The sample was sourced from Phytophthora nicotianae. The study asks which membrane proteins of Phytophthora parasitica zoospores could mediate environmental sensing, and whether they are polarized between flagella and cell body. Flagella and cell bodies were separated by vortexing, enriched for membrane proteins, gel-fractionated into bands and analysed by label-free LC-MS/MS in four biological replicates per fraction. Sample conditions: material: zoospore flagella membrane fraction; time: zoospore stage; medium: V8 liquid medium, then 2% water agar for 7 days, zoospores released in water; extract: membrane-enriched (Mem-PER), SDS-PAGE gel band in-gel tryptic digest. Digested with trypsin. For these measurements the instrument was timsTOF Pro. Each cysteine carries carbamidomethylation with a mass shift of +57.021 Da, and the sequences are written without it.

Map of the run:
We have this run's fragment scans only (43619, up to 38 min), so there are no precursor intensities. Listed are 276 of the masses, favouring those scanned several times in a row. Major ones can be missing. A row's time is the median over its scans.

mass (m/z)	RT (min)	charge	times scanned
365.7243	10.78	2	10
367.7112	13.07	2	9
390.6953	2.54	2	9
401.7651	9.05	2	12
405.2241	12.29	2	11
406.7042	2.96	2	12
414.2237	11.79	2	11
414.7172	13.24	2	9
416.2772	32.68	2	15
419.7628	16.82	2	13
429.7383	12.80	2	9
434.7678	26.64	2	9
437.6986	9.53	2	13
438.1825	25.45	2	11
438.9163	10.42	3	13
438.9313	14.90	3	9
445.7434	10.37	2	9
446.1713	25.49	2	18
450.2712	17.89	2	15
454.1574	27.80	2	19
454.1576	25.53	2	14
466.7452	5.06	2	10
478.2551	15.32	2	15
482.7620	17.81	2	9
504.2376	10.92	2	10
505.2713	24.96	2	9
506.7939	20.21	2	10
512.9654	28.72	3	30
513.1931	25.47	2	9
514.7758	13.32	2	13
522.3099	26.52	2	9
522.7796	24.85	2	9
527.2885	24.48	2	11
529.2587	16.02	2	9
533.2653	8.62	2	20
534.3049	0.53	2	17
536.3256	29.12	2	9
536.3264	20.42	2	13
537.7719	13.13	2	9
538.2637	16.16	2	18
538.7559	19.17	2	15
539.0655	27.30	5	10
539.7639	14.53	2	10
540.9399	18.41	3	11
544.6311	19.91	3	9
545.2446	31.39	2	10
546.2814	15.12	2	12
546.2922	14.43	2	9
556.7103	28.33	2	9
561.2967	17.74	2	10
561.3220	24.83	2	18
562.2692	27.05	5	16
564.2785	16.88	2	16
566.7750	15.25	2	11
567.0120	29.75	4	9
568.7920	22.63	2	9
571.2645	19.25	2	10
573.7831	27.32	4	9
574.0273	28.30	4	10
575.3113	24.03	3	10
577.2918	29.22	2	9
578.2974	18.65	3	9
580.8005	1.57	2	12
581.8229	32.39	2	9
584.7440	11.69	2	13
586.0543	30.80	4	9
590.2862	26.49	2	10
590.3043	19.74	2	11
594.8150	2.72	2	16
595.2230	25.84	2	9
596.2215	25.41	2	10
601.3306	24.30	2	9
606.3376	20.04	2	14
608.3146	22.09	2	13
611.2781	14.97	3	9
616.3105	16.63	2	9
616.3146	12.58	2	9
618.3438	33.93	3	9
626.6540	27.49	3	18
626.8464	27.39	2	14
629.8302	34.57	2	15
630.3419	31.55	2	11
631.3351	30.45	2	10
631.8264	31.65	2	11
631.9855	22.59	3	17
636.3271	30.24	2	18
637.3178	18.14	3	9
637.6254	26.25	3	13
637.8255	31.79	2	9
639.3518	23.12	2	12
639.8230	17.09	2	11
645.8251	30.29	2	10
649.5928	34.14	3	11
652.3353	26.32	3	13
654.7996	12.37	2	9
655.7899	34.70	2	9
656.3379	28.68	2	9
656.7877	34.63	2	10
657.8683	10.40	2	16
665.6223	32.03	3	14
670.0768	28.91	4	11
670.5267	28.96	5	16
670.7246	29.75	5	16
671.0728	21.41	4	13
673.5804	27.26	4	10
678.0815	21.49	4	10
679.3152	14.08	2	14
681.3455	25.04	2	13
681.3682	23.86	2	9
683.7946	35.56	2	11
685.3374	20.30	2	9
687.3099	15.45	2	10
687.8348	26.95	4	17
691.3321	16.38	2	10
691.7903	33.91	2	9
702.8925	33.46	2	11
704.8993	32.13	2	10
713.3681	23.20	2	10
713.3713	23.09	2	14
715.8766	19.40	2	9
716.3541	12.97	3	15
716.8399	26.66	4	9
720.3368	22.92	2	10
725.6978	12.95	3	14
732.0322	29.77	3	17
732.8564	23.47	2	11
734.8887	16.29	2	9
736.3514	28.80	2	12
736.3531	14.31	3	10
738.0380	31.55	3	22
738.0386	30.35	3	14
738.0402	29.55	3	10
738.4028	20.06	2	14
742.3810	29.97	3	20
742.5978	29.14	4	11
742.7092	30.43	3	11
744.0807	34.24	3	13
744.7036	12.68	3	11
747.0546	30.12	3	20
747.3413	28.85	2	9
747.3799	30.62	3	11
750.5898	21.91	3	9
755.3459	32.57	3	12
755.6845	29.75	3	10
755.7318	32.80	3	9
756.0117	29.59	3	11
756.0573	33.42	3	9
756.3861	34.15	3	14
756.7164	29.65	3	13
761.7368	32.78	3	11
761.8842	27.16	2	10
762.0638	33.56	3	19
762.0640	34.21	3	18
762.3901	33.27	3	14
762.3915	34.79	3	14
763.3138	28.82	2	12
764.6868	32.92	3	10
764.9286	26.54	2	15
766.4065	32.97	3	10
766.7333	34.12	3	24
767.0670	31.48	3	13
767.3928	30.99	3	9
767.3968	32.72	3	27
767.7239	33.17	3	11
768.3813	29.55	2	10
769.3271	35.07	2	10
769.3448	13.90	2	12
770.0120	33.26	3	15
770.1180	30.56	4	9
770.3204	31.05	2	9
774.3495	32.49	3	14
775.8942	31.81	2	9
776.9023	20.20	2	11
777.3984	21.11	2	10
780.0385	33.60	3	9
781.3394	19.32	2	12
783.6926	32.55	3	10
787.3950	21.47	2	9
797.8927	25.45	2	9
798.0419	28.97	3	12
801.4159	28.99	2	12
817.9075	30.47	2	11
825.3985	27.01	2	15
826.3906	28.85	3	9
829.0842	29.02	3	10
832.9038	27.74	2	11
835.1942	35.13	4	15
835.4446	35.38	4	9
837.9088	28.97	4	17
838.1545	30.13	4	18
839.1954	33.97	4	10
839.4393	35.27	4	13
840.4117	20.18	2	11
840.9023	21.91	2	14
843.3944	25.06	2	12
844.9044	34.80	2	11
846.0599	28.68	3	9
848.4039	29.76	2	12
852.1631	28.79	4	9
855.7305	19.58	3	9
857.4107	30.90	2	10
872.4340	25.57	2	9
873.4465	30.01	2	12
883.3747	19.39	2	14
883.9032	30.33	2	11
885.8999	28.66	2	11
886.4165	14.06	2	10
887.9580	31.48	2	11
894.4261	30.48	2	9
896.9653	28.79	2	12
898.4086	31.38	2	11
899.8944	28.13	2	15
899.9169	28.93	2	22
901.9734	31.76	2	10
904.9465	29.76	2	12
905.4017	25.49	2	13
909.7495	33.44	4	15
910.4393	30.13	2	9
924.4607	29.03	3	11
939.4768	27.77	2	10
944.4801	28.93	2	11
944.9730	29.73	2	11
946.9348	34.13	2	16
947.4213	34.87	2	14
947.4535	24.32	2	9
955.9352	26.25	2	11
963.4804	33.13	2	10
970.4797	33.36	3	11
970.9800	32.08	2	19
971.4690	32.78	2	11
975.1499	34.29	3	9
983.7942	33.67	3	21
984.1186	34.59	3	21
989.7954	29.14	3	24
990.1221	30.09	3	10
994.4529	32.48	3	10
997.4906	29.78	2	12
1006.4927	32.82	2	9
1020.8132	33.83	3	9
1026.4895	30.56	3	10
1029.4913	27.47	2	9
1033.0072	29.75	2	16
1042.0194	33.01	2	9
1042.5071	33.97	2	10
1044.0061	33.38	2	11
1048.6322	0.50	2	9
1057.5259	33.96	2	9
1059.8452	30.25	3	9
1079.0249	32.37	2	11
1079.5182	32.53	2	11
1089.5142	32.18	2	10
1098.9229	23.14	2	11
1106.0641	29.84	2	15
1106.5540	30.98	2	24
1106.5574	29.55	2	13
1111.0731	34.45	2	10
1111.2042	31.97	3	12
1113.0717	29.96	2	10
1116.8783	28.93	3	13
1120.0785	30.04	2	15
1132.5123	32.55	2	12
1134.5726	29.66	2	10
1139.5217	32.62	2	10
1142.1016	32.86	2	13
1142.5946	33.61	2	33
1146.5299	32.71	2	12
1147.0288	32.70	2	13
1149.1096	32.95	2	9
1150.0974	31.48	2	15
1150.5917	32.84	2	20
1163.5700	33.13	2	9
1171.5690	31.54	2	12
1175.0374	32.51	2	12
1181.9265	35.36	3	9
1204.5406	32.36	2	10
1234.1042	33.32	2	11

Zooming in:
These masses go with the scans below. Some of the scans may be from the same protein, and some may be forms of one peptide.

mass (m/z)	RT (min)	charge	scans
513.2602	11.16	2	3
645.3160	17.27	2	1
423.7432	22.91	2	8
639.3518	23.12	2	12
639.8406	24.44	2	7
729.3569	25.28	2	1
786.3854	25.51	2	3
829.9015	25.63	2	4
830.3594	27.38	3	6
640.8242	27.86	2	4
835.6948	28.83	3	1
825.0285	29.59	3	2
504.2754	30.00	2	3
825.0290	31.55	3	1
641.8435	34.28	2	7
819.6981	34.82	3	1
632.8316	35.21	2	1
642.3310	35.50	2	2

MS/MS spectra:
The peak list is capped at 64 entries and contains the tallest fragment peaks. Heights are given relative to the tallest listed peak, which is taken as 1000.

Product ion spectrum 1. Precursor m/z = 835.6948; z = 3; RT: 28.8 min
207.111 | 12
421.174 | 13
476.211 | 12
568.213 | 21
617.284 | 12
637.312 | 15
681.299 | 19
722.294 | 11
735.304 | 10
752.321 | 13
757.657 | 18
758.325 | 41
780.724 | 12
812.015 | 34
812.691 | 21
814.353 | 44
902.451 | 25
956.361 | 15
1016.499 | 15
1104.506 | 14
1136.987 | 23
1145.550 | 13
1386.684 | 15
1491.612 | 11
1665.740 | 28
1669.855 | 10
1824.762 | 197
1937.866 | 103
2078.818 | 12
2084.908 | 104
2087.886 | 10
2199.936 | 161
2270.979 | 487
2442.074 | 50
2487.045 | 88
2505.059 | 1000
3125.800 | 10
Leading candidate: AYADM[Oxidation]ICDM[Dioxidation]LGAENPCHVYVK
Confidence in the match: 0.90
From: Proactivator polypeptide (AM587_10016984, A0A0W8C800)
Annotated peaks:
y19+: 2270.979
y15+: 1824.762
y18+: 2199.936
y17+: 2084.908
y16+: 1937.866
y20+++: 812.015
y7+: 902.451
b5+: 568.213
b6+: 681.299
y11++: 637.312
b8+: 956.361
y12+: 1386.684
y8+: 1016.499
b4+: 421.174
y9+: 1145.550
b18-H2O+: 2078.818
a2+: 207.111

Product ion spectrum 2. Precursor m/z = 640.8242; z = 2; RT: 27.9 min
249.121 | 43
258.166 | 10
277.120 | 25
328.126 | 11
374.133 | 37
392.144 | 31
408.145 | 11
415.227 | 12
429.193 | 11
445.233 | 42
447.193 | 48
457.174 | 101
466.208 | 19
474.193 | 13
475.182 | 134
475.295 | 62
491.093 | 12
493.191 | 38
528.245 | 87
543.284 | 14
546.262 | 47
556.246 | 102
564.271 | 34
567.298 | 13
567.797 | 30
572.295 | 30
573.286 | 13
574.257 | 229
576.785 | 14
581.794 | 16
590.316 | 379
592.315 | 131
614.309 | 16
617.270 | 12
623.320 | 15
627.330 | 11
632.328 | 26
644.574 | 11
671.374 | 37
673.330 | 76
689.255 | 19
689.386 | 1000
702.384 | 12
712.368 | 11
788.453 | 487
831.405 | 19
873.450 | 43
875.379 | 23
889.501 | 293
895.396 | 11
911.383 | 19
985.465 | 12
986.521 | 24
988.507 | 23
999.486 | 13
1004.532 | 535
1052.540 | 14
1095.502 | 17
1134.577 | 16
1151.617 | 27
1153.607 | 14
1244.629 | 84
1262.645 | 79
Leading candidate: EFDTVVDSLQK
Confidence in the match: 0.99
From: Proactivator polypeptide (AM587_10016984, A0A0W8C800)
Annotated peaks:
y6+: 689.386
y9+: 1004.532
y7+: 788.453
y5+: 590.316
y8+: 889.501
b5-H2O+: 574.257
b4-H2O+: 475.182
b6-H2O+: 673.330
y4+: 475.295
a2+: 249.121
b4+: 493.191
y6-H2O+: 671.374
b3-H2O+: 374.133
b3+: 392.144
y10-NH3++: 567.797
y10+: 1151.617
b2+: 277.120
y9-H2O+: 986.521
b8-H2O+: 875.379
y10-NH3+: 1134.577
y10-H2O++: 567.298
y5-NH3+: 573.286

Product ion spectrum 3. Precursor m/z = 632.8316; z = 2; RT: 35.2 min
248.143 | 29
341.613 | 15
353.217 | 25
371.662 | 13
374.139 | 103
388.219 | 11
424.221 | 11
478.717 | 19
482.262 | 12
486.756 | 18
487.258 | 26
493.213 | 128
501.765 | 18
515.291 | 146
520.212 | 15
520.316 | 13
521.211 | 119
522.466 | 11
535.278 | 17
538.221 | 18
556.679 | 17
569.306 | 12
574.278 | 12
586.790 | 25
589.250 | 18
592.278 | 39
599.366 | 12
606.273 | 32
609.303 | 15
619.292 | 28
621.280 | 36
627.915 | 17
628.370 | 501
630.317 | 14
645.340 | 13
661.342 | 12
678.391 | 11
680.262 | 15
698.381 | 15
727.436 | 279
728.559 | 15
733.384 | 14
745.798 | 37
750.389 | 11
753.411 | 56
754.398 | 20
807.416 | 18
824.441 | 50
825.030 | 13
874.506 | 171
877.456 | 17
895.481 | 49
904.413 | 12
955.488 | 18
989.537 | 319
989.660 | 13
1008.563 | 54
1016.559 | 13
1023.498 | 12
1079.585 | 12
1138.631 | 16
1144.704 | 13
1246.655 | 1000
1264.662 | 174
Leading candidate: QFDFVID[Dehydrated]GITK
Confidence in the match: 0.55
Lower-ranked matches: QFDFVIDGIT[Dehydrated]K (prob. 0.35)
Too few site-determining ions to place the modification firmly.
From: Proactivator polypeptide (AM587_10016984, A0A0W8C800)
Annotated peaks for the leading candidate:
y6+: 628.370
y9+: 989.537
y7+: 727.436
parent+: 1264.662
y8+: 874.506
y5+: 515.291
b4-NH3+: 521.211
b3-NH3+: 374.139
a2+: 248.143
b5-H2O+: 619.292
y9-NH3++: 486.756
b4+: 538.221
b4-H2O+: 520.212
b8+: 904.413
b6+: 750.389

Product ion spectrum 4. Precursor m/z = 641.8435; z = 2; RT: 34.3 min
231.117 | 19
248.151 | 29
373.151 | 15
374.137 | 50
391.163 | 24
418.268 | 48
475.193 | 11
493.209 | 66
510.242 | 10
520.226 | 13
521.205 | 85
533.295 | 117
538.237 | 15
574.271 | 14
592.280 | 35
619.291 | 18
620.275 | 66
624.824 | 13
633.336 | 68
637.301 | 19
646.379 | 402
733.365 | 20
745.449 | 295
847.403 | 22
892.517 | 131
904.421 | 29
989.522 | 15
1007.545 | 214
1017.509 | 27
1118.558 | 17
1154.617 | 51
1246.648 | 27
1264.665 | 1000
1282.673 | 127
Leading candidate: QFDFVIDGITK
Confidence in the match: 0.99
From: Proactivator polypeptide (AM587_10016984, A0A0W8C800)
Annotated peaks:
y6+: 646.379
y7+: 745.449
y9+: 1007.545
y8+: 892.517
parent+: 1282.673
y5+: 533.295
b4-NH3+: 521.205
b5-NH3+: 620.275
y10+: 1154.617
b3-NH3+: 374.137
y4+: 418.268
b8-H2O+: 904.421
b9-H2O+: 1017.509
b3+: 391.163
b7-H2O+: 847.403
b6-NH3+: 733.365
b5+: 637.301
b5-H2O+: 619.291
b10-H2O+: 1118.558
b4+: 538.237
b3-H2O+: 373.151
b4-H2O+: 520.226

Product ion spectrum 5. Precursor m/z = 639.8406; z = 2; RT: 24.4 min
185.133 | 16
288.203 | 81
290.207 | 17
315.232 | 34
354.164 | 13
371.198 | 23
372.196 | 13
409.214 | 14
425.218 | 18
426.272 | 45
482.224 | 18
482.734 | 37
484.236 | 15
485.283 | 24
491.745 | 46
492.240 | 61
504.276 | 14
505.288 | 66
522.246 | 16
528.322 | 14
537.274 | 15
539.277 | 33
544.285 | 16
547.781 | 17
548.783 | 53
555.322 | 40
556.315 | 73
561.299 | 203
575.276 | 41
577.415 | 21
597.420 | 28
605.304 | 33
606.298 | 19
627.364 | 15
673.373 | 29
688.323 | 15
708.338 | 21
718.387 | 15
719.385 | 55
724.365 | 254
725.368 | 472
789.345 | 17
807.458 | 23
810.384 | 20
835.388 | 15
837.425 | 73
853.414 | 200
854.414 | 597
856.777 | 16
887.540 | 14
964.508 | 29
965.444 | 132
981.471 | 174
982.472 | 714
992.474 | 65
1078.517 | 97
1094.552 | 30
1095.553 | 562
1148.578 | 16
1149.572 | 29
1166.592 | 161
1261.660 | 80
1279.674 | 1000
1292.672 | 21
Leading candidate: IALQQ[Deamidated]YGTDIR
Confidence in the match: 0.99
From: Proactivator polypeptide (AM587_10016984, A0A0W8C800)
Annotated peaks:
y6+: 724.365
y5+: 561.299
y7+: 853.414
y8+: 981.471
y2+: 288.203
b4+: 426.272
b5+: 555.322
y9+: 1094.552
y8-H2O++: 482.224
y9++: 547.781
y10-NH3+: 1148.578
b6+: 718.387
y7-H2O+: 835.388
y4+: 504.276

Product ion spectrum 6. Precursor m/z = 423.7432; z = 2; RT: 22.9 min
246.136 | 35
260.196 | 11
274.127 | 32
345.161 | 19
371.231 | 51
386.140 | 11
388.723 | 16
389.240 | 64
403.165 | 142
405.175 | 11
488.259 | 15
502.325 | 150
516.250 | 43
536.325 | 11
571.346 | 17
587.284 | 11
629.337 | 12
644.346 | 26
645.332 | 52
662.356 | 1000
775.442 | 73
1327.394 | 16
Leading candidate: AICLELK
Confidence in the match: 0.99
From: Proactivator polypeptide (AM587_10016984, A0A0W8C800)
Annotated peaks:
y5+: 662.356
y4+: 502.325
int. CLE: 403.165
y6+: 775.442
y3+: 389.240
y5-NH3+: 645.332
y3-H2O+: 371.231
int. ICLE: 516.250
y5-H2O+: 644.346
b3+: 345.161
b5+: 587.284
y2+: 260.196

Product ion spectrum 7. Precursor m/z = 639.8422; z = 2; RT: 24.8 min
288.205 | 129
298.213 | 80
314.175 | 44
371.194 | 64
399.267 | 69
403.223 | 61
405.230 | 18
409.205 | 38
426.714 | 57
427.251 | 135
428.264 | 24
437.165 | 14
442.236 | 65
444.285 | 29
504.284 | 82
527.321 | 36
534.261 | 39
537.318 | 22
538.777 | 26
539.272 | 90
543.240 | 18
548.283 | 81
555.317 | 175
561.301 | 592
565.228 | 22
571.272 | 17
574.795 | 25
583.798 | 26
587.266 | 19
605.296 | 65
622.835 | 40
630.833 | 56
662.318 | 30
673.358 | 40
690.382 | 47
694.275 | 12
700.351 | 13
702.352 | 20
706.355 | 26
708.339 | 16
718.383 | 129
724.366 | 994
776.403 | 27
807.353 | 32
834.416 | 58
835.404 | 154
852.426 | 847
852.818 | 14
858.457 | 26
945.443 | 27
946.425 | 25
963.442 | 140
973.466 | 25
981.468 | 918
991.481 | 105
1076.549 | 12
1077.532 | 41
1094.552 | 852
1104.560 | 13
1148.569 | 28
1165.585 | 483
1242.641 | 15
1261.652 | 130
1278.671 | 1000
The same precursor as scan 5 and at about the same time. A modification may sit on another residue here, which would move the fragments between the two sites. The peaks in common include that scan's b5+, b6+, y2+, y4+, y5+, y6+, y8+ and y9+.
Leading candidate: IALQ[Deamidated]QYGTDIR
Confidence in the match: 0.99
From: Proactivator polypeptide (AM587_10016984, A0A0W8C800)
Annotated peaks:
parent+: 1278.671
y6+: 724.366
y8+: 981.468
y9+: 1094.552
y7+: 852.426
y5+: 561.301
y10+: 1165.585
b5+: 555.317
y7-NH3+: 835.404
y8-H2O+: 963.442
b4+: 427.251
y2+: 288.205
b6+: 718.383
b9+: 991.481
y9-NH3++: 539.272
y4+: 504.284
b3+: 298.213
int. LQ[Deamidated]Q: 371.194
y7-H2O+: 834.416
y7++: 426.714
parent-H2O++: 630.833
a6+: 690.382
int. ALQ[Deamidated]: 314.175
y9-NH3+: 1077.532
int. LQ[Deamidated]QY: 534.261
a5+: 527.321
y10-NH3+: 1148.569
y6-H2O+: 706.355
y9-H2O++: 538.777
b9-H2O+: 973.466
int. YGTD: 437.165
b10+: 1104.560
y9-H2O+: 1076.549

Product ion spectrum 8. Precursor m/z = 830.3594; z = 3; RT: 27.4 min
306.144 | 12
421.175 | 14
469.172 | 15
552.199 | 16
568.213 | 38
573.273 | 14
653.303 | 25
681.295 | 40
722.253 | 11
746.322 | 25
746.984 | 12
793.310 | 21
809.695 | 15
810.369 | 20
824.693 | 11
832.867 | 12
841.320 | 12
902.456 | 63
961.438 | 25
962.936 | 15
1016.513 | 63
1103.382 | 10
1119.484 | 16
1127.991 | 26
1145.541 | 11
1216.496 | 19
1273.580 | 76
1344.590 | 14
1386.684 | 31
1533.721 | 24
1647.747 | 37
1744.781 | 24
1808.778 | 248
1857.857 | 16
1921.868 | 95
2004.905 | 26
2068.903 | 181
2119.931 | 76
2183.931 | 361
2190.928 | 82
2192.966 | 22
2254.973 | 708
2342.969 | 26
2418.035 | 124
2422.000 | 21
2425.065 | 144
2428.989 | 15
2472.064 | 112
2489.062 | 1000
Relative to scan 1, this peptide measures about 16.01 Da lighter. The peaks in common include that scan's b4+, b5+, b6+, y7+, y8+, y9+ and y12+. Moved by the same mass: that scan's y15+ to 1808.778, y16+ to 1921.868, y17+ to 2068.903, y18+ to 2183.931, y19+ to 2254.973.
Leading candidate: AYADM[Oxidation]ICDM[Oxidation]LGAENPCHVYVK
Confidence in the match: 0.99
From: Proactivator polypeptide (AM587_10016984, A0A0W8C800)
Annotated peaks:
parent+: 2489.062
y19+: 2254.973
y18+: 2183.931
y15+: 1808.778
y17+: 2068.903
y20+: 2418.035
y16+: 1921.868
y18-CH4SO+: 2119.931
y8+: 1016.513
y7+: 902.456
b6+: 681.295
b5+: 568.213
y12+: 1386.684
y19++: 1127.991
y17-CH4SO+: 2004.905
b20+: 2342.969
a6+: 653.303
y16++: 961.438
y13+: 1533.721
y15-CH4SO+: 1744.781
y16-CH4SO+: 1857.857
y19-NH3++: 1119.484
b4+: 421.175
y9++: 573.273
b3+: 306.144
b7+: 841.320
y9+: 1145.541
parent-NH3+++: 824.693
b9+: 1103.382

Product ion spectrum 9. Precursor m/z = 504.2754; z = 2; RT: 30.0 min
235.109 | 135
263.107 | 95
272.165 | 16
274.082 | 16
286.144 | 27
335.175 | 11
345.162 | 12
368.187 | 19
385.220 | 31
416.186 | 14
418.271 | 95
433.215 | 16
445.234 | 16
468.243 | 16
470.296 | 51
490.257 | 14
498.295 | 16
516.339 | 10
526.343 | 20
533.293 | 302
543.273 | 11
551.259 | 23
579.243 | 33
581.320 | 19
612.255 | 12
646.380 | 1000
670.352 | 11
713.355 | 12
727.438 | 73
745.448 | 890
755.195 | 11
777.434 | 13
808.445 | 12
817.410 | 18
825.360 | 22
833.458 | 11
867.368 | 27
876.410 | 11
Compared with scan 4, the neutral mass is about 275.14 Da lighter. The peaks in common include that scan's y4+, y5+, y6+ and y7+. Shifted by that mass: that scan's b4+ to 263.107 (b2+ here).
Leading candidate: DFVIDGITK
Confidence in the match: 0.99
From: Proactivator polypeptide (AM587_10016984, A0A0W8C800)
Annotated peaks:
y6+: 646.380
y7+: 745.448
y5+: 533.293
a2+: 235.109
b2+: 263.107
y4+: 418.271
y7-H2O+: 727.438

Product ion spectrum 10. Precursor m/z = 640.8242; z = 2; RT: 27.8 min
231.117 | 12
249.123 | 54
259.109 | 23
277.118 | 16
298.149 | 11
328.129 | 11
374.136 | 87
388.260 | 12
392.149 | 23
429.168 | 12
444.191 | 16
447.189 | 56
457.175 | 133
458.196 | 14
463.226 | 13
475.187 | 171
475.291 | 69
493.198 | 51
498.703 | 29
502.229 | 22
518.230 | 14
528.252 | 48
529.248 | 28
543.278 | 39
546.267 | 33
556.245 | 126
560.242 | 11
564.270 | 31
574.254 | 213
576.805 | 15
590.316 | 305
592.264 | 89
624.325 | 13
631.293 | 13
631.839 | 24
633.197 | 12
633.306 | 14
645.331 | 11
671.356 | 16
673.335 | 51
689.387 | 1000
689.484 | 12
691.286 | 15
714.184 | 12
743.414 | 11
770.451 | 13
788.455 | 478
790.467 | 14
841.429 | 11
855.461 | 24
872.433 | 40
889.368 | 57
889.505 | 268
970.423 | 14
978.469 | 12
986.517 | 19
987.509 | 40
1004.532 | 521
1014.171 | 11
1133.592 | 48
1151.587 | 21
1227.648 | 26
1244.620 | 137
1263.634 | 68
The same precursor as scan 2 and at about the same time. Shared peaks include scan 2's b3+, b4+, y4+, y5+, y6+, y7+, y8+ and y9+.
Leading candidate: EFDTVVDSLQK
Confidence in the match: 0.99
From: Proactivator polypeptide (AM587_10016984, A0A0W8C800)
Annotated peaks:
y6+: 689.387
y9+: 1004.532
y7+: 788.455
y5+: 590.316
y8+: 889.505
b5-H2O+: 574.254
b4-H2O+: 475.187
b5+: 592.264
b3-H2O+: 374.136
y4+: 475.291
a2+: 249.123
b4+: 493.198
y10-H2O+: 1133.592
y9-NH3+: 987.509
a5+: 564.270
b3+: 392.149
b2-H2O+: 259.109
y10+: 1151.587
y9-H2O+: 986.517
b2+: 277.118
y7-H2O+: 770.451
y3+: 388.260

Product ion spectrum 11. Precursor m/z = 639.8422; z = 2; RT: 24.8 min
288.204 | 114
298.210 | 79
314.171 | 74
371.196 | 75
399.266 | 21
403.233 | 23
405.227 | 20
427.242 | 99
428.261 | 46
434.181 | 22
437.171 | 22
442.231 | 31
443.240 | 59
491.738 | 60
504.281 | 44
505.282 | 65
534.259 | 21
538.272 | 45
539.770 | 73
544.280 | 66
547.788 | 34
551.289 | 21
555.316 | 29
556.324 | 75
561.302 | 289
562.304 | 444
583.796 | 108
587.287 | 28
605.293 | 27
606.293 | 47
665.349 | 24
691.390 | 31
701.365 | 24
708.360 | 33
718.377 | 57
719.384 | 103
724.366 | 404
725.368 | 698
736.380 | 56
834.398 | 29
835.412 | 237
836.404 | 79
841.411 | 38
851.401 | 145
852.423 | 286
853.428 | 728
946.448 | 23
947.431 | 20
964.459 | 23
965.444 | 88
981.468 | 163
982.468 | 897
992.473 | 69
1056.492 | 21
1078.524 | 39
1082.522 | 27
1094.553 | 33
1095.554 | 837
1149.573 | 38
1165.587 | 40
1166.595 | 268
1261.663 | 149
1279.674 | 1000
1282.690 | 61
The same precursor as scan 7 and at about the same time. Recurring here: scan 7's y2+, y4+, y5+, y6+, y7+, y8+, y9+ and y10+.
Leading candidate: IALQ[Deamidated]QYGTDIR
Confidence in the match: 0.99
From: Proactivator polypeptide (AM587_10016984, A0A0W8C800)
Annotated peaks:
y6+: 724.366
y5+: 561.302
y7+: 852.423
y8+: 981.468
y2+: 288.204
b3+: 298.210
y5-NH3+: 544.280
b6+: 718.377
y4+: 504.281
y10+: 1165.587
y9++: 547.788
y9+: 1094.553
b5+: 555.316
y3+: 403.233

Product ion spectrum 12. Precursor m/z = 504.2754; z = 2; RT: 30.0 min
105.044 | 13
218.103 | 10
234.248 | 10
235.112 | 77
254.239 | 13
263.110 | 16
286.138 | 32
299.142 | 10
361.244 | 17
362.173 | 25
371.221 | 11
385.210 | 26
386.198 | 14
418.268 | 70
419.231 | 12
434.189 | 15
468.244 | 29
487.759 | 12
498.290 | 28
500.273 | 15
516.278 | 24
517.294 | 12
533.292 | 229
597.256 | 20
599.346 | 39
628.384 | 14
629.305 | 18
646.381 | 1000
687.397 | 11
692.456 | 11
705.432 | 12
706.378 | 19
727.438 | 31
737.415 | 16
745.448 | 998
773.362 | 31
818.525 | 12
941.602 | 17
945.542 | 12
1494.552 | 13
Same precursor as scan 9 and at about the same time. Recurring here: that scan's y4+, y5+, y6+ and y7+.
Leading candidate: DFVIDGITK
Confidence in the match: 0.99
From: Proactivator polypeptide (AM587_10016984, A0A0W8C800)
Annotated peaks:
y6+: 646.381
y7+: 745.448
y5+: 533.292
a2+: 235.112
y4+: 418.268
y7-H2O+: 727.438
int. VIDG: 385.210
b3+: 362.173
y3+: 361.244

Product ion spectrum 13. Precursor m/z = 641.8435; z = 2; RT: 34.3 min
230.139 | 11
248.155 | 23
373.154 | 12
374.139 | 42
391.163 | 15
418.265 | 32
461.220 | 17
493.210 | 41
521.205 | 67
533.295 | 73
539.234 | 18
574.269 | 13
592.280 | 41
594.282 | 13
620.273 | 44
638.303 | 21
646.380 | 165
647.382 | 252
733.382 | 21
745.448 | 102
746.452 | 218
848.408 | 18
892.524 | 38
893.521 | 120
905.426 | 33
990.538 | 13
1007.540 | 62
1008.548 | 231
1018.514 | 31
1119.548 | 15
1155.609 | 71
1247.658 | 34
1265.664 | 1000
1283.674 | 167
Same precursor as scan 4 and at about the same time. Recurring here: that scan's b3+, y4+, y5+, y6+, y7+, y8+ and y9+.
Leading candidate: QFDFVIDGITK
Confidence in the match: 0.99
From: Proactivator polypeptide (AM587_10016984, A0A0W8C800)
Annotated peaks:
y6+: 646.380
y7+: 745.448
y5+: 533.295
b4-NH3+: 521.205
y9+: 1007.540
b5-NH3+: 620.273
b3-NH3+: 374.139
y8+: 892.524
y4+: 418.265
b3+: 391.163
b10-NH3+: 1119.548
b3-H2O+: 373.154

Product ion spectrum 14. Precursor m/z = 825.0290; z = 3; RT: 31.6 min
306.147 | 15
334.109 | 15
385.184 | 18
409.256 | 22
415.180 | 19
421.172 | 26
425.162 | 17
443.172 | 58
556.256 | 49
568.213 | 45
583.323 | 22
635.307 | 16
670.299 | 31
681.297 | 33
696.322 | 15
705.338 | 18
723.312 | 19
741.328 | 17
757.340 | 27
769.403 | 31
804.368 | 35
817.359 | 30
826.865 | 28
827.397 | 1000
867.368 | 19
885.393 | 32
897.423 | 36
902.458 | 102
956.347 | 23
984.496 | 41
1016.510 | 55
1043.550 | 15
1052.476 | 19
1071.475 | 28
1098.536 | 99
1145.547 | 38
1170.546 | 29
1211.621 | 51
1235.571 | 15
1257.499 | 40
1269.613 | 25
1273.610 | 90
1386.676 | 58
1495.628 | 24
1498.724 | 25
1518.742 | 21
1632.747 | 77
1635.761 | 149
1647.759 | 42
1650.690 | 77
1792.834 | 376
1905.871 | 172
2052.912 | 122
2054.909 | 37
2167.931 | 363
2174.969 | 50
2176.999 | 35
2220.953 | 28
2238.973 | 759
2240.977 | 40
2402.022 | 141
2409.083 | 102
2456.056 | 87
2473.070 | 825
Compared with scan 8, this peptide measures about 15.99 Da lighter. The peaks in common include that scan's b3+, b4+, b5+, b6+, y7+, y8+, y9+ and y12+. Shifted by that mass: scan 8's y16+ to 1905.871, y17+ to 2052.912, y18+ to 2167.931, y19+ to 2238.973, y20+ to 2402.022.
Leading candidate: AYADM[Oxidation]ICDMLGAENPCHVYVK
Confidence in the match: 0.99
From: Proactivator polypeptide (AM587_10016984, A0A0W8C800)
Annotated peaks:
parent+: 2473.070
y19+: 2238.973
y18+: 2167.931
y16+: 1905.871
y20+: 2402.022
y17+: 2052.912
y7+: 902.458
y11+: 1273.610
y14+: 1632.747
b15-H2O+: 1650.690
y12+: 1386.676
y8+: 1016.510
y19-CH4SO+: 2174.969
b5+: 568.213
b11+: 1257.499
y9+: 1145.547
b6+: 681.297
y19-H2O+: 2220.953
b4+: 421.172
b8+: 956.347
y18+++: 723.312
b3+: 306.147
int. ADM[Oxidation]: 334.109

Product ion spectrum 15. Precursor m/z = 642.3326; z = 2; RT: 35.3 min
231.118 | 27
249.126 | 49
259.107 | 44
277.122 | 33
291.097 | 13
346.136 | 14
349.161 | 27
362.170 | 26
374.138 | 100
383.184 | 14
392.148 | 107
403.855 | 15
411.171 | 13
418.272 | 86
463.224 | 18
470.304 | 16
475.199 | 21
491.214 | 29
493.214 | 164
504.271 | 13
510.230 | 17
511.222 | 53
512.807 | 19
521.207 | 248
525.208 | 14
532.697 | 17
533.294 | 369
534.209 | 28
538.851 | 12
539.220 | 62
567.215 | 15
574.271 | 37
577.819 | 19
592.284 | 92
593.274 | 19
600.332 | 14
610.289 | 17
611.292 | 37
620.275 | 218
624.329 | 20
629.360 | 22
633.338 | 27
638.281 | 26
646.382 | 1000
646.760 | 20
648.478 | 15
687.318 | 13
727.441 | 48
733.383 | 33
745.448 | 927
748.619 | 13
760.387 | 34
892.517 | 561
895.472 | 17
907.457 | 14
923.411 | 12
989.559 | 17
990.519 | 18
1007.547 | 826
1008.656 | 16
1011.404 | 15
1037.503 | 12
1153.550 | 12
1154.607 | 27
Against scan 4, the neutral mass is about 0.98 Da heavier. The peaks in common include that scan's y4+, y5+, y6+, y7+, y8+, y9+ and y10+. Moved by the same mass: scan 4's b3+ to 392.148, b4+ to 539.220, b5+ to 638.281.
Leading candidate: Q[Deamidated]FDFVIDGITK
Confidence in the match: 0.99
From: Proactivator polypeptide (AM587_10016984, A0A0W8C800)
Annotated peaks:
y6+: 646.382
y7+: 745.448
y9+: 1007.547
y8+: 892.517
y5+: 533.294
b4-H2O+: 521.207
b5-H2O+: 620.275
b3+: 392.148
b3-H2O+: 374.138
y4+: 418.272
b4+: 539.220
a4+: 511.222
a2+: 249.126
y7-H2O+: 727.441
b2-H2O+: 259.107
b2+: 277.122
y10+: 1154.607
int. DFV: 362.170
b5+: 638.281
y6-NH3+: 629.360
y10++: 577.819
y9-NH3+: 990.519
a5+: 610.289
y9++: 504.271
b8+: 923.411

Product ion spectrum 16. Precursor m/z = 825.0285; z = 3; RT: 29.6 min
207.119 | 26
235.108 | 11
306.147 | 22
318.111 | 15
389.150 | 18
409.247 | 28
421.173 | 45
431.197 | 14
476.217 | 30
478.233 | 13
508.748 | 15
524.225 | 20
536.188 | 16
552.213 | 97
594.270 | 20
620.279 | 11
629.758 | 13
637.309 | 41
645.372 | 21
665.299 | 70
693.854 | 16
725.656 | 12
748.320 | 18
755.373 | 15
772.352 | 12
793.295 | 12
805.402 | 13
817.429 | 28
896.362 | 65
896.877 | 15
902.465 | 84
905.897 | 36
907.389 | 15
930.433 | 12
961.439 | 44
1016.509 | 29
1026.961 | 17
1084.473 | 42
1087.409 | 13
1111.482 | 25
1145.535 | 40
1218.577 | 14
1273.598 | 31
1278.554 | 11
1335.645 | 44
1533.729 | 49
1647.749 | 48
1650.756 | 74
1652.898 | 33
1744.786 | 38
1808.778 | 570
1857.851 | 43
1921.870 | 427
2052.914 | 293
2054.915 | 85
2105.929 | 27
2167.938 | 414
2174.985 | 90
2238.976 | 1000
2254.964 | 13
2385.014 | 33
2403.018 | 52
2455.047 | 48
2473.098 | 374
The same precursor as scan 14, but 2 min earlier. A modification may sit on another residue here, which would move the fragments between the two sites. The peaks in common include that scan's b4+, y7+, y8+, y9+, y11+, y17+, y18+ and y19+.
Leading candidate: AYADMICDM[Oxidation]LGAENPCHVYVK
Confidence in the match: 0.99
From: Proactivator polypeptide (AM587_10016984, A0A0W8C800)
Annotated peaks:
y19+: 2238.976
y15+: 1808.778
y16+: 1921.870
y18+: 2167.938
y17+: 2052.914
b5+: 552.213
y19-CH4SO+: 2174.985
y7+: 902.465
b6+: 665.299
y13+: 1533.729
b4+: 421.173
y16++: 961.439
y18++: 1084.473
y11++: 637.309
y9+: 1145.535
y15-CH4SO+: 1744.786
y20-NH3+: 2385.014
y11+: 1273.598
y8+: 1016.509
y3+: 409.247
y19-NH3++: 1111.482
b3+: 306.147
y5+: 645.372
int. ICD: 389.150
y17++: 1026.961
y12++: 693.854
int. ICDM[Oxidation]: 536.188
y8++: 508.748
int. ADM: 318.111
int. ADMI: 431.197
b9+: 1087.409
y6+: 805.402
b2+: 235.108

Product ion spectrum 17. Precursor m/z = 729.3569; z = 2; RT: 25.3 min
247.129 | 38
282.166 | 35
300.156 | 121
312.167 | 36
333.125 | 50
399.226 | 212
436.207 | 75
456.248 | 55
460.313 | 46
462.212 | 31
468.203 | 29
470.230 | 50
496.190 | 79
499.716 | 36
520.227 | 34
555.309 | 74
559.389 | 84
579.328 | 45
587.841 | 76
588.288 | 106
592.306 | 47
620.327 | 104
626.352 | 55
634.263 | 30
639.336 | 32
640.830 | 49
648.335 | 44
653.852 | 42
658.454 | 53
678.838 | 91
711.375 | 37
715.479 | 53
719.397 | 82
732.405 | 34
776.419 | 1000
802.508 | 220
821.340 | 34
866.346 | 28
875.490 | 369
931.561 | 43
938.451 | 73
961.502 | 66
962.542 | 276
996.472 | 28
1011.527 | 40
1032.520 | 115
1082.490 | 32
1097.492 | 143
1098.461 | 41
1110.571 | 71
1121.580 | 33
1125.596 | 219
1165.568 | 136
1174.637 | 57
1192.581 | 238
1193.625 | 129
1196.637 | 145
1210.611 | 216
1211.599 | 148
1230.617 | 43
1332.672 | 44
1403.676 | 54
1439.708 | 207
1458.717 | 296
Leading candidate: TCAYCSGVVTVLK
Confidence in the match: 0.99
From: Proactivator polypeptide (AM587_10016984, A0A0W8C800)
Annotated peaks:
y9+: 962.542
y8+: 802.508
y10+: 1125.596
y11+: 1196.637
y12++: 678.838
y5+: 559.389
b4+: 496.190
y6+: 658.454
y7+: 715.479
b3+: 333.125
y4+: 460.313

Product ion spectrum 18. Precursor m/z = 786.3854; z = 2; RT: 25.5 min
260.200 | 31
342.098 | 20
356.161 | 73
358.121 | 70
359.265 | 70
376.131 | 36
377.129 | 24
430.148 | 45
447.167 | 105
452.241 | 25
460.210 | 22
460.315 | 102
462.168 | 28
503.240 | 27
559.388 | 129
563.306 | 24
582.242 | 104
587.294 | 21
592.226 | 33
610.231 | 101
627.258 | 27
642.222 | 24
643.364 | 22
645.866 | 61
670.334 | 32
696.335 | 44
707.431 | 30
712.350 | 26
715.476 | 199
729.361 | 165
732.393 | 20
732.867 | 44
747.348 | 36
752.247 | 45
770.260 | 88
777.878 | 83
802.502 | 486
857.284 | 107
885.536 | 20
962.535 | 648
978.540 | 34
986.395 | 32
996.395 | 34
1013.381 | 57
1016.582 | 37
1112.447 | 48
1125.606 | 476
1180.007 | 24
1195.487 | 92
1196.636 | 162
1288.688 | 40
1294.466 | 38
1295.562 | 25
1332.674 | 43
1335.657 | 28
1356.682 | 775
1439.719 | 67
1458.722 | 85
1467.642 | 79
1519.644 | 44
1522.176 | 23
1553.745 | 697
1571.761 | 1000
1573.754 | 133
Relative to scan 17, this peptide measures about 114.06 Da heavier. Shared peaks include scan 17's y4+, y5+, y7+, y8+, y9+, y10+ and y11+.
Leading candidate: NTCAYCSGVVTVLK
Confidence in the match: 0.99
From: Proactivator polypeptide (AM587_10016984, A0A0W8C800)
Annotated peaks:
parent+: 1571.761
y12+: 1356.682
y9+: 962.535
y8+: 802.502
y10+: 1125.606
y7+: 715.476
y13++: 729.361
y11+: 1196.636
y5+: 559.388
b7+: 857.284
b4+: 447.167
y4+: 460.315
b5+: 610.231
b11-H2O+: 1195.487
b6+: 770.260
parent-NH3++: 777.878
b3-H2O+: 358.121
y3+: 359.265
y13-H2O+: 1439.719
b9+: 1013.381
b10+: 1112.447
b6-H2O+: 752.247
b3+: 376.131
b5-H2O+: 592.226
y12-NH3++: 670.334
y2+: 260.200
b12-NH3+: 1295.562
y10++: 563.306

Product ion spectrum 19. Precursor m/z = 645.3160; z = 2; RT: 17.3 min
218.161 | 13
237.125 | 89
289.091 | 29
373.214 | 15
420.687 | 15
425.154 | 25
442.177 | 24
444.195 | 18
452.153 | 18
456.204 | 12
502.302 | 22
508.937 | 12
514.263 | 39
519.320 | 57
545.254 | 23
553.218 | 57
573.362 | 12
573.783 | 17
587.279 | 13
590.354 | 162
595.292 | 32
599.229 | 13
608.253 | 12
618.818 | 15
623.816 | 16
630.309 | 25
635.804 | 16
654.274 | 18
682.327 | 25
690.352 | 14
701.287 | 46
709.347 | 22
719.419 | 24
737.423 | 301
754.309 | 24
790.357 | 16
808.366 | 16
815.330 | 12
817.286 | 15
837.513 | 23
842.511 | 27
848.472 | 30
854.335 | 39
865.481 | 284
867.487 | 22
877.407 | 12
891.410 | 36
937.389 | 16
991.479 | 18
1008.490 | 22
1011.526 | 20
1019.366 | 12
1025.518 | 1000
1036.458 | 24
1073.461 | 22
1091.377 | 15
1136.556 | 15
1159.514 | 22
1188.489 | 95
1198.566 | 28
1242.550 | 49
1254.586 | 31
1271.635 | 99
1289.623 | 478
Leading candidate: TYCQFATTVAK
Confidence in the match: 0.99
From: Proactivator polypeptide (AM587_10016984, A0A0W8C800)
Annotated peaks:
y9+: 1025.518
parent+: 1289.623
y7+: 737.423
y8+: 865.481
y6+: 590.354
a2+: 237.125
y5+: 519.320
b4+: 553.218
y8-NH3+: 848.472
b3+: 425.154
y7-H2O+: 719.419
y9-NH3+: 1008.490
int. ATTV: 373.214

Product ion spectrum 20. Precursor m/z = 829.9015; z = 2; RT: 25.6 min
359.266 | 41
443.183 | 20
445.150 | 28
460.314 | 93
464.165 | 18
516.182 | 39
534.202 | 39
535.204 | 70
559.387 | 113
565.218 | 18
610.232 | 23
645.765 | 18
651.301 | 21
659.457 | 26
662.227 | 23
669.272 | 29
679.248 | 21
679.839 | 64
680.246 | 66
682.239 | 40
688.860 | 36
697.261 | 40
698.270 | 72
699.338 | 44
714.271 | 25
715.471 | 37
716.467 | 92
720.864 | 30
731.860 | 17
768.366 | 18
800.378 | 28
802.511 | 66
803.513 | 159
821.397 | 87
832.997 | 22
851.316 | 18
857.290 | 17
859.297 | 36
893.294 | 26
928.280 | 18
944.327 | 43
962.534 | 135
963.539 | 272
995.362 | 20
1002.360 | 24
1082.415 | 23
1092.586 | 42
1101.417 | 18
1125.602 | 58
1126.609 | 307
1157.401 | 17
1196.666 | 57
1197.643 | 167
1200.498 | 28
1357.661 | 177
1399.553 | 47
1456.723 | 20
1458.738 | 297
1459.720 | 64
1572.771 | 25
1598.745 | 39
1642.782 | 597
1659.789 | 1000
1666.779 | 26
Relative to scan 18, this peptide measures about 87.03 Da heavier. Recurring here: that scan's y3+, y4+, y5+, y7+, y8+, y9+ and y10+. Shifted by that mass: that scan's b4+ to 534.202 (b5+ here), b5+ to 697.261 (b6+ here), b6+ to 857.290 (b7+ here), b7+ to 944.327 (b8+ here).
Leading candidate: SNTCAYCSGVVTVLK
Confidence in the match: 0.99
From: Proactivator polypeptide (AM587_10016984, A0A0W8C800)
Annotated peaks:
y9+: 962.534
y5+: 559.387
y4+: 460.314
parent-NH3++: 821.397
b6-NH3+: 680.246
y8+: 802.511
y10+: 1125.602
b8+: 944.327
y3+: 359.266
b6+: 697.261
b5+: 534.202
b5-H2O+: 516.182
y7+: 715.471
a6+: 669.272
b4-H2O+: 445.150
b10-H2O+: 1082.415
b6-H2O+: 679.248
b7+: 857.290

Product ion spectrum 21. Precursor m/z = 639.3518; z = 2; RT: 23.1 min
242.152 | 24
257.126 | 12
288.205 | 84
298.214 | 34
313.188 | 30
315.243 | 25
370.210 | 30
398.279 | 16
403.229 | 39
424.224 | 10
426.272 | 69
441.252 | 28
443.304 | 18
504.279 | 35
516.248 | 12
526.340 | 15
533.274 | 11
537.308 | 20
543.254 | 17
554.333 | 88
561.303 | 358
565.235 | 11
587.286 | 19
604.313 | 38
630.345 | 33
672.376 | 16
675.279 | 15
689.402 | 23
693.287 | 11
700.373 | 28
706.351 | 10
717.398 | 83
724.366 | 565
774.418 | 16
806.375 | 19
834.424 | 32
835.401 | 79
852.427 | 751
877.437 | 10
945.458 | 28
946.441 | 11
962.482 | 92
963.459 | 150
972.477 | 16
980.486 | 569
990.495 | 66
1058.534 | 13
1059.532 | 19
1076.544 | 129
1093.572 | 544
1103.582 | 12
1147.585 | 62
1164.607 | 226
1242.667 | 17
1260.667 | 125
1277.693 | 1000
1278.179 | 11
Compared with scan 5, this peptide measures about 0.98 Da lighter. Recurring here: scan 5's b4+, y2+, y4+, y5+ and y6+. Shifted by that mass: scan 5's b5+ to 554.333, b6+ to 717.398, y7+ to 852.427, y8+ to 980.486, y9+ to 1093.572.
Leading candidate: IALQQYGTDIR
Confidence in the match: 0.99
From: Proactivator polypeptide (AM587_10016984, A0A0W8C800)
Annotated peaks:
parent+: 1277.693
y7+: 852.427
y8+: 980.486
y6+: 724.366
y9+: 1093.572
y5+: 561.303
y10+: 1164.607
y8-NH3+: 963.459
y9-NH3+: 1076.544
y8-H2O+: 962.482
b5+: 554.333
y2+: 288.205
b6+: 717.398
y7-NH3+: 835.401
b4+: 426.272
b9+: 990.495
y10-NH3+: 1147.585
y3+: 403.229
y4+: 504.279
b3+: 298.214
parent-H2O++: 630.345
int. LQQ: 370.210
int. ALQ: 313.188
b6-NH3+: 700.373
int. LQ: 242.152
a6+: 689.402
b5-NH3+: 537.308
b7+: 774.418
a4+: 398.279
b9-H2O+: 972.477
a5+: 526.340
int. QQ: 257.126
b10+: 1103.582
int. LQQY: 533.274
y6-H2O+: 706.351

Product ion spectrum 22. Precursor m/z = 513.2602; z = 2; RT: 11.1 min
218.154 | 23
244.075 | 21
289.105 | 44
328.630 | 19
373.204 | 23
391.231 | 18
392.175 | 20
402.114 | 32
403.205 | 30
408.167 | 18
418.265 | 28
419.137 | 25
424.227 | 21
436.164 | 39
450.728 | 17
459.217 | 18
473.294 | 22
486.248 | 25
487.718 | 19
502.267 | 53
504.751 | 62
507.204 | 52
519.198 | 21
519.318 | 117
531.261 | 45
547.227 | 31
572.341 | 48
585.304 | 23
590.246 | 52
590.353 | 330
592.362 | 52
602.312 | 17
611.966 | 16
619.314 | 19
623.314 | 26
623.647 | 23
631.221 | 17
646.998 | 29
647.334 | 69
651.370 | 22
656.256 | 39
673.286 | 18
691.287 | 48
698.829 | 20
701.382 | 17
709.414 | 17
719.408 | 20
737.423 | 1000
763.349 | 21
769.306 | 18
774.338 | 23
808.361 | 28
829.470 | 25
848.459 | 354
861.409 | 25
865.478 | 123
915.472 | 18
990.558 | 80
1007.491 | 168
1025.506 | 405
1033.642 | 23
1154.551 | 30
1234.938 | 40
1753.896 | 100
Compared with scan 19, this peptide measures about 264.11 Da lighter. The peaks in common include that scan's y5+, y6+, y7+ and y8+.
Leading candidate: CQFATTVAK
Confidence in the match: 0.99
From: Proactivator polypeptide (AM587_10016984, A0A0W8C800)
Annotated peaks:
y7+: 737.423
parent+: 1025.506
y8-NH3+: 848.459
y6+: 590.353
y8+: 865.478
y5+: 519.318
parent-NH3++: 504.751
b5-H2O+: 590.246
b4+: 507.204
y6-H2O+: 572.341
b6-H2O+: 691.287
b3+: 436.164
y4+: 418.265
b7+: 808.361
b3-NH3+: 419.137
b8-H2O+: 861.409
y2+: 218.154
y7-H2O+: 719.408
a3+: 408.167

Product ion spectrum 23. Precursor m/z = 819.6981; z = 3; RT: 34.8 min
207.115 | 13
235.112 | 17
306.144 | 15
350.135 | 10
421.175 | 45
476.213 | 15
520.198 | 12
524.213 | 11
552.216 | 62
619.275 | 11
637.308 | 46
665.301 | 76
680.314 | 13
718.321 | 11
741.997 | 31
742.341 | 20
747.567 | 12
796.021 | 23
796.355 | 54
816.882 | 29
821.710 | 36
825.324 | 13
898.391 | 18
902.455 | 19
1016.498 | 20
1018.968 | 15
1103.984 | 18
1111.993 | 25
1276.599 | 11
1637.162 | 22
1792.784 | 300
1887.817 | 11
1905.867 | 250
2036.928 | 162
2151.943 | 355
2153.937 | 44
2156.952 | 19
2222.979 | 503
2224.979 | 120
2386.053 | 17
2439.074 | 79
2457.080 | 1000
Compared with scan 16, the neutral mass is about 15.99 Da lighter. Shared peaks include that scan's b2+, b3+, b4+, b5+, b6+, y7+, y8+ and y11++. Moved by the same mass, divided by the ion's charge: scan 16's y15+ to 1792.784, y16+ to 1905.867, y17+ to 2036.928, y17++ to 1018.968, y18+ to 2151.943.
Leading candidate: AYADMICDMLGAENPCHVYVK
Confidence in the match: 0.99
From: Proactivator polypeptide (AM587_10016984, A0A0W8C800)
Annotated peaks:
parent+: 2457.080
y19+: 2222.979
y18+: 2151.943
y15+: 1792.784
y16+: 1905.867
y17+: 2036.928
b6+: 665.301
b5+: 552.216
y20+++ M+1: 796.355
y11++: 637.308
b4+: 421.175
y14++: 816.882
y19++: 1111.993
y20+++: 796.021
y8+: 1016.498
y7+: 902.455
y20+: 2386.053
b2+: 235.112
y17++: 1018.968
b3+: 306.144
a2+: 207.115
b7+: 825.324
int. YAD: 350.135

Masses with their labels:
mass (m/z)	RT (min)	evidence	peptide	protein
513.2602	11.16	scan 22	CQFATTVAK	Proactivator polypeptide (A0A0W8C800)
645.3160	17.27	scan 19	TYCQFATTVAK	Proactivator polypeptide (A0A0W8C800)
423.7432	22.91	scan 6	AICLELK	Proactivator polypeptide (A0A0W8C800)
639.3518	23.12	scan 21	IALQQYGTDIR	Proactivator polypeptide (A0A0W8C800)
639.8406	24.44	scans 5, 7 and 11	IALQ[Deamidated]QYGTDIR	Proactivator polypeptide (A0A0W8C800)
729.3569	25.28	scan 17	TCAYCSGVVTVLK	Proactivator polypeptide (A0A0W8C800)
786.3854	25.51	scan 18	NTCAYCSGVVTVLK	Proactivator polypeptide (A0A0W8C800)
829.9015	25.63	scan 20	SNTCAYCSGVVTVLK	Proactivator polypeptide (A0A0W8C800)
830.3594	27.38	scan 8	AYADM[Oxidation]ICDM[Oxidation]LGAENPCHVYVK	Proactivator polypeptide (A0A0W8C800)
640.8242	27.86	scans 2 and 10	EFDTVVDSLQK	Proactivator polypeptide (A0A0W8C800)
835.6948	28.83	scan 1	AYADM[Oxidation]ICDM[Dioxidation]LGAENPCHVYVK	Proactivator polypeptide (A0A0W8C800)
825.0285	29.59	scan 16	AYADMICDM[Oxidation]LGAENPCHVYVK	Proactivator polypeptide (A0A0W8C800)
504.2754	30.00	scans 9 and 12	DFVIDGITK	Proactivator polypeptide (A0A0W8C800)
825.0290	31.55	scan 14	AYADM[Oxidation]ICDMLGAENPCHVYVK	Proactivator polypeptide (A0A0W8C800)
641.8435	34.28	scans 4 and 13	QFDFVIDGITK	Proactivator polypeptide (A0A0W8C800)
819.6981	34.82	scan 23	AYADMICDMLGAENPCHVYVK	Proactivator polypeptide (A0A0W8C800)
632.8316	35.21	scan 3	QFDFVID[Dehydrated]GITK (site uncertain)	Proactivator polypeptide (A0A0W8C800)
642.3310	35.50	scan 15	Q[Deamidated]FDFVIDGITK	Proactivator polypeptide (A0A0W8C800)

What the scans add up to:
- Scans 1, 2, 3, 4, 5, 6, 7, 8, 9, 10, 11, 12, 13, 14, 15, 16, 17, 18, 19, 20, 21, 22 and 23: 11 peptides of Proactivator polypeptide (AM587_10016984, A0A0W8C800). These scans cover residues 642-663, 667-698, 704-710, 793-803 and 843-857 of its 1134 residues.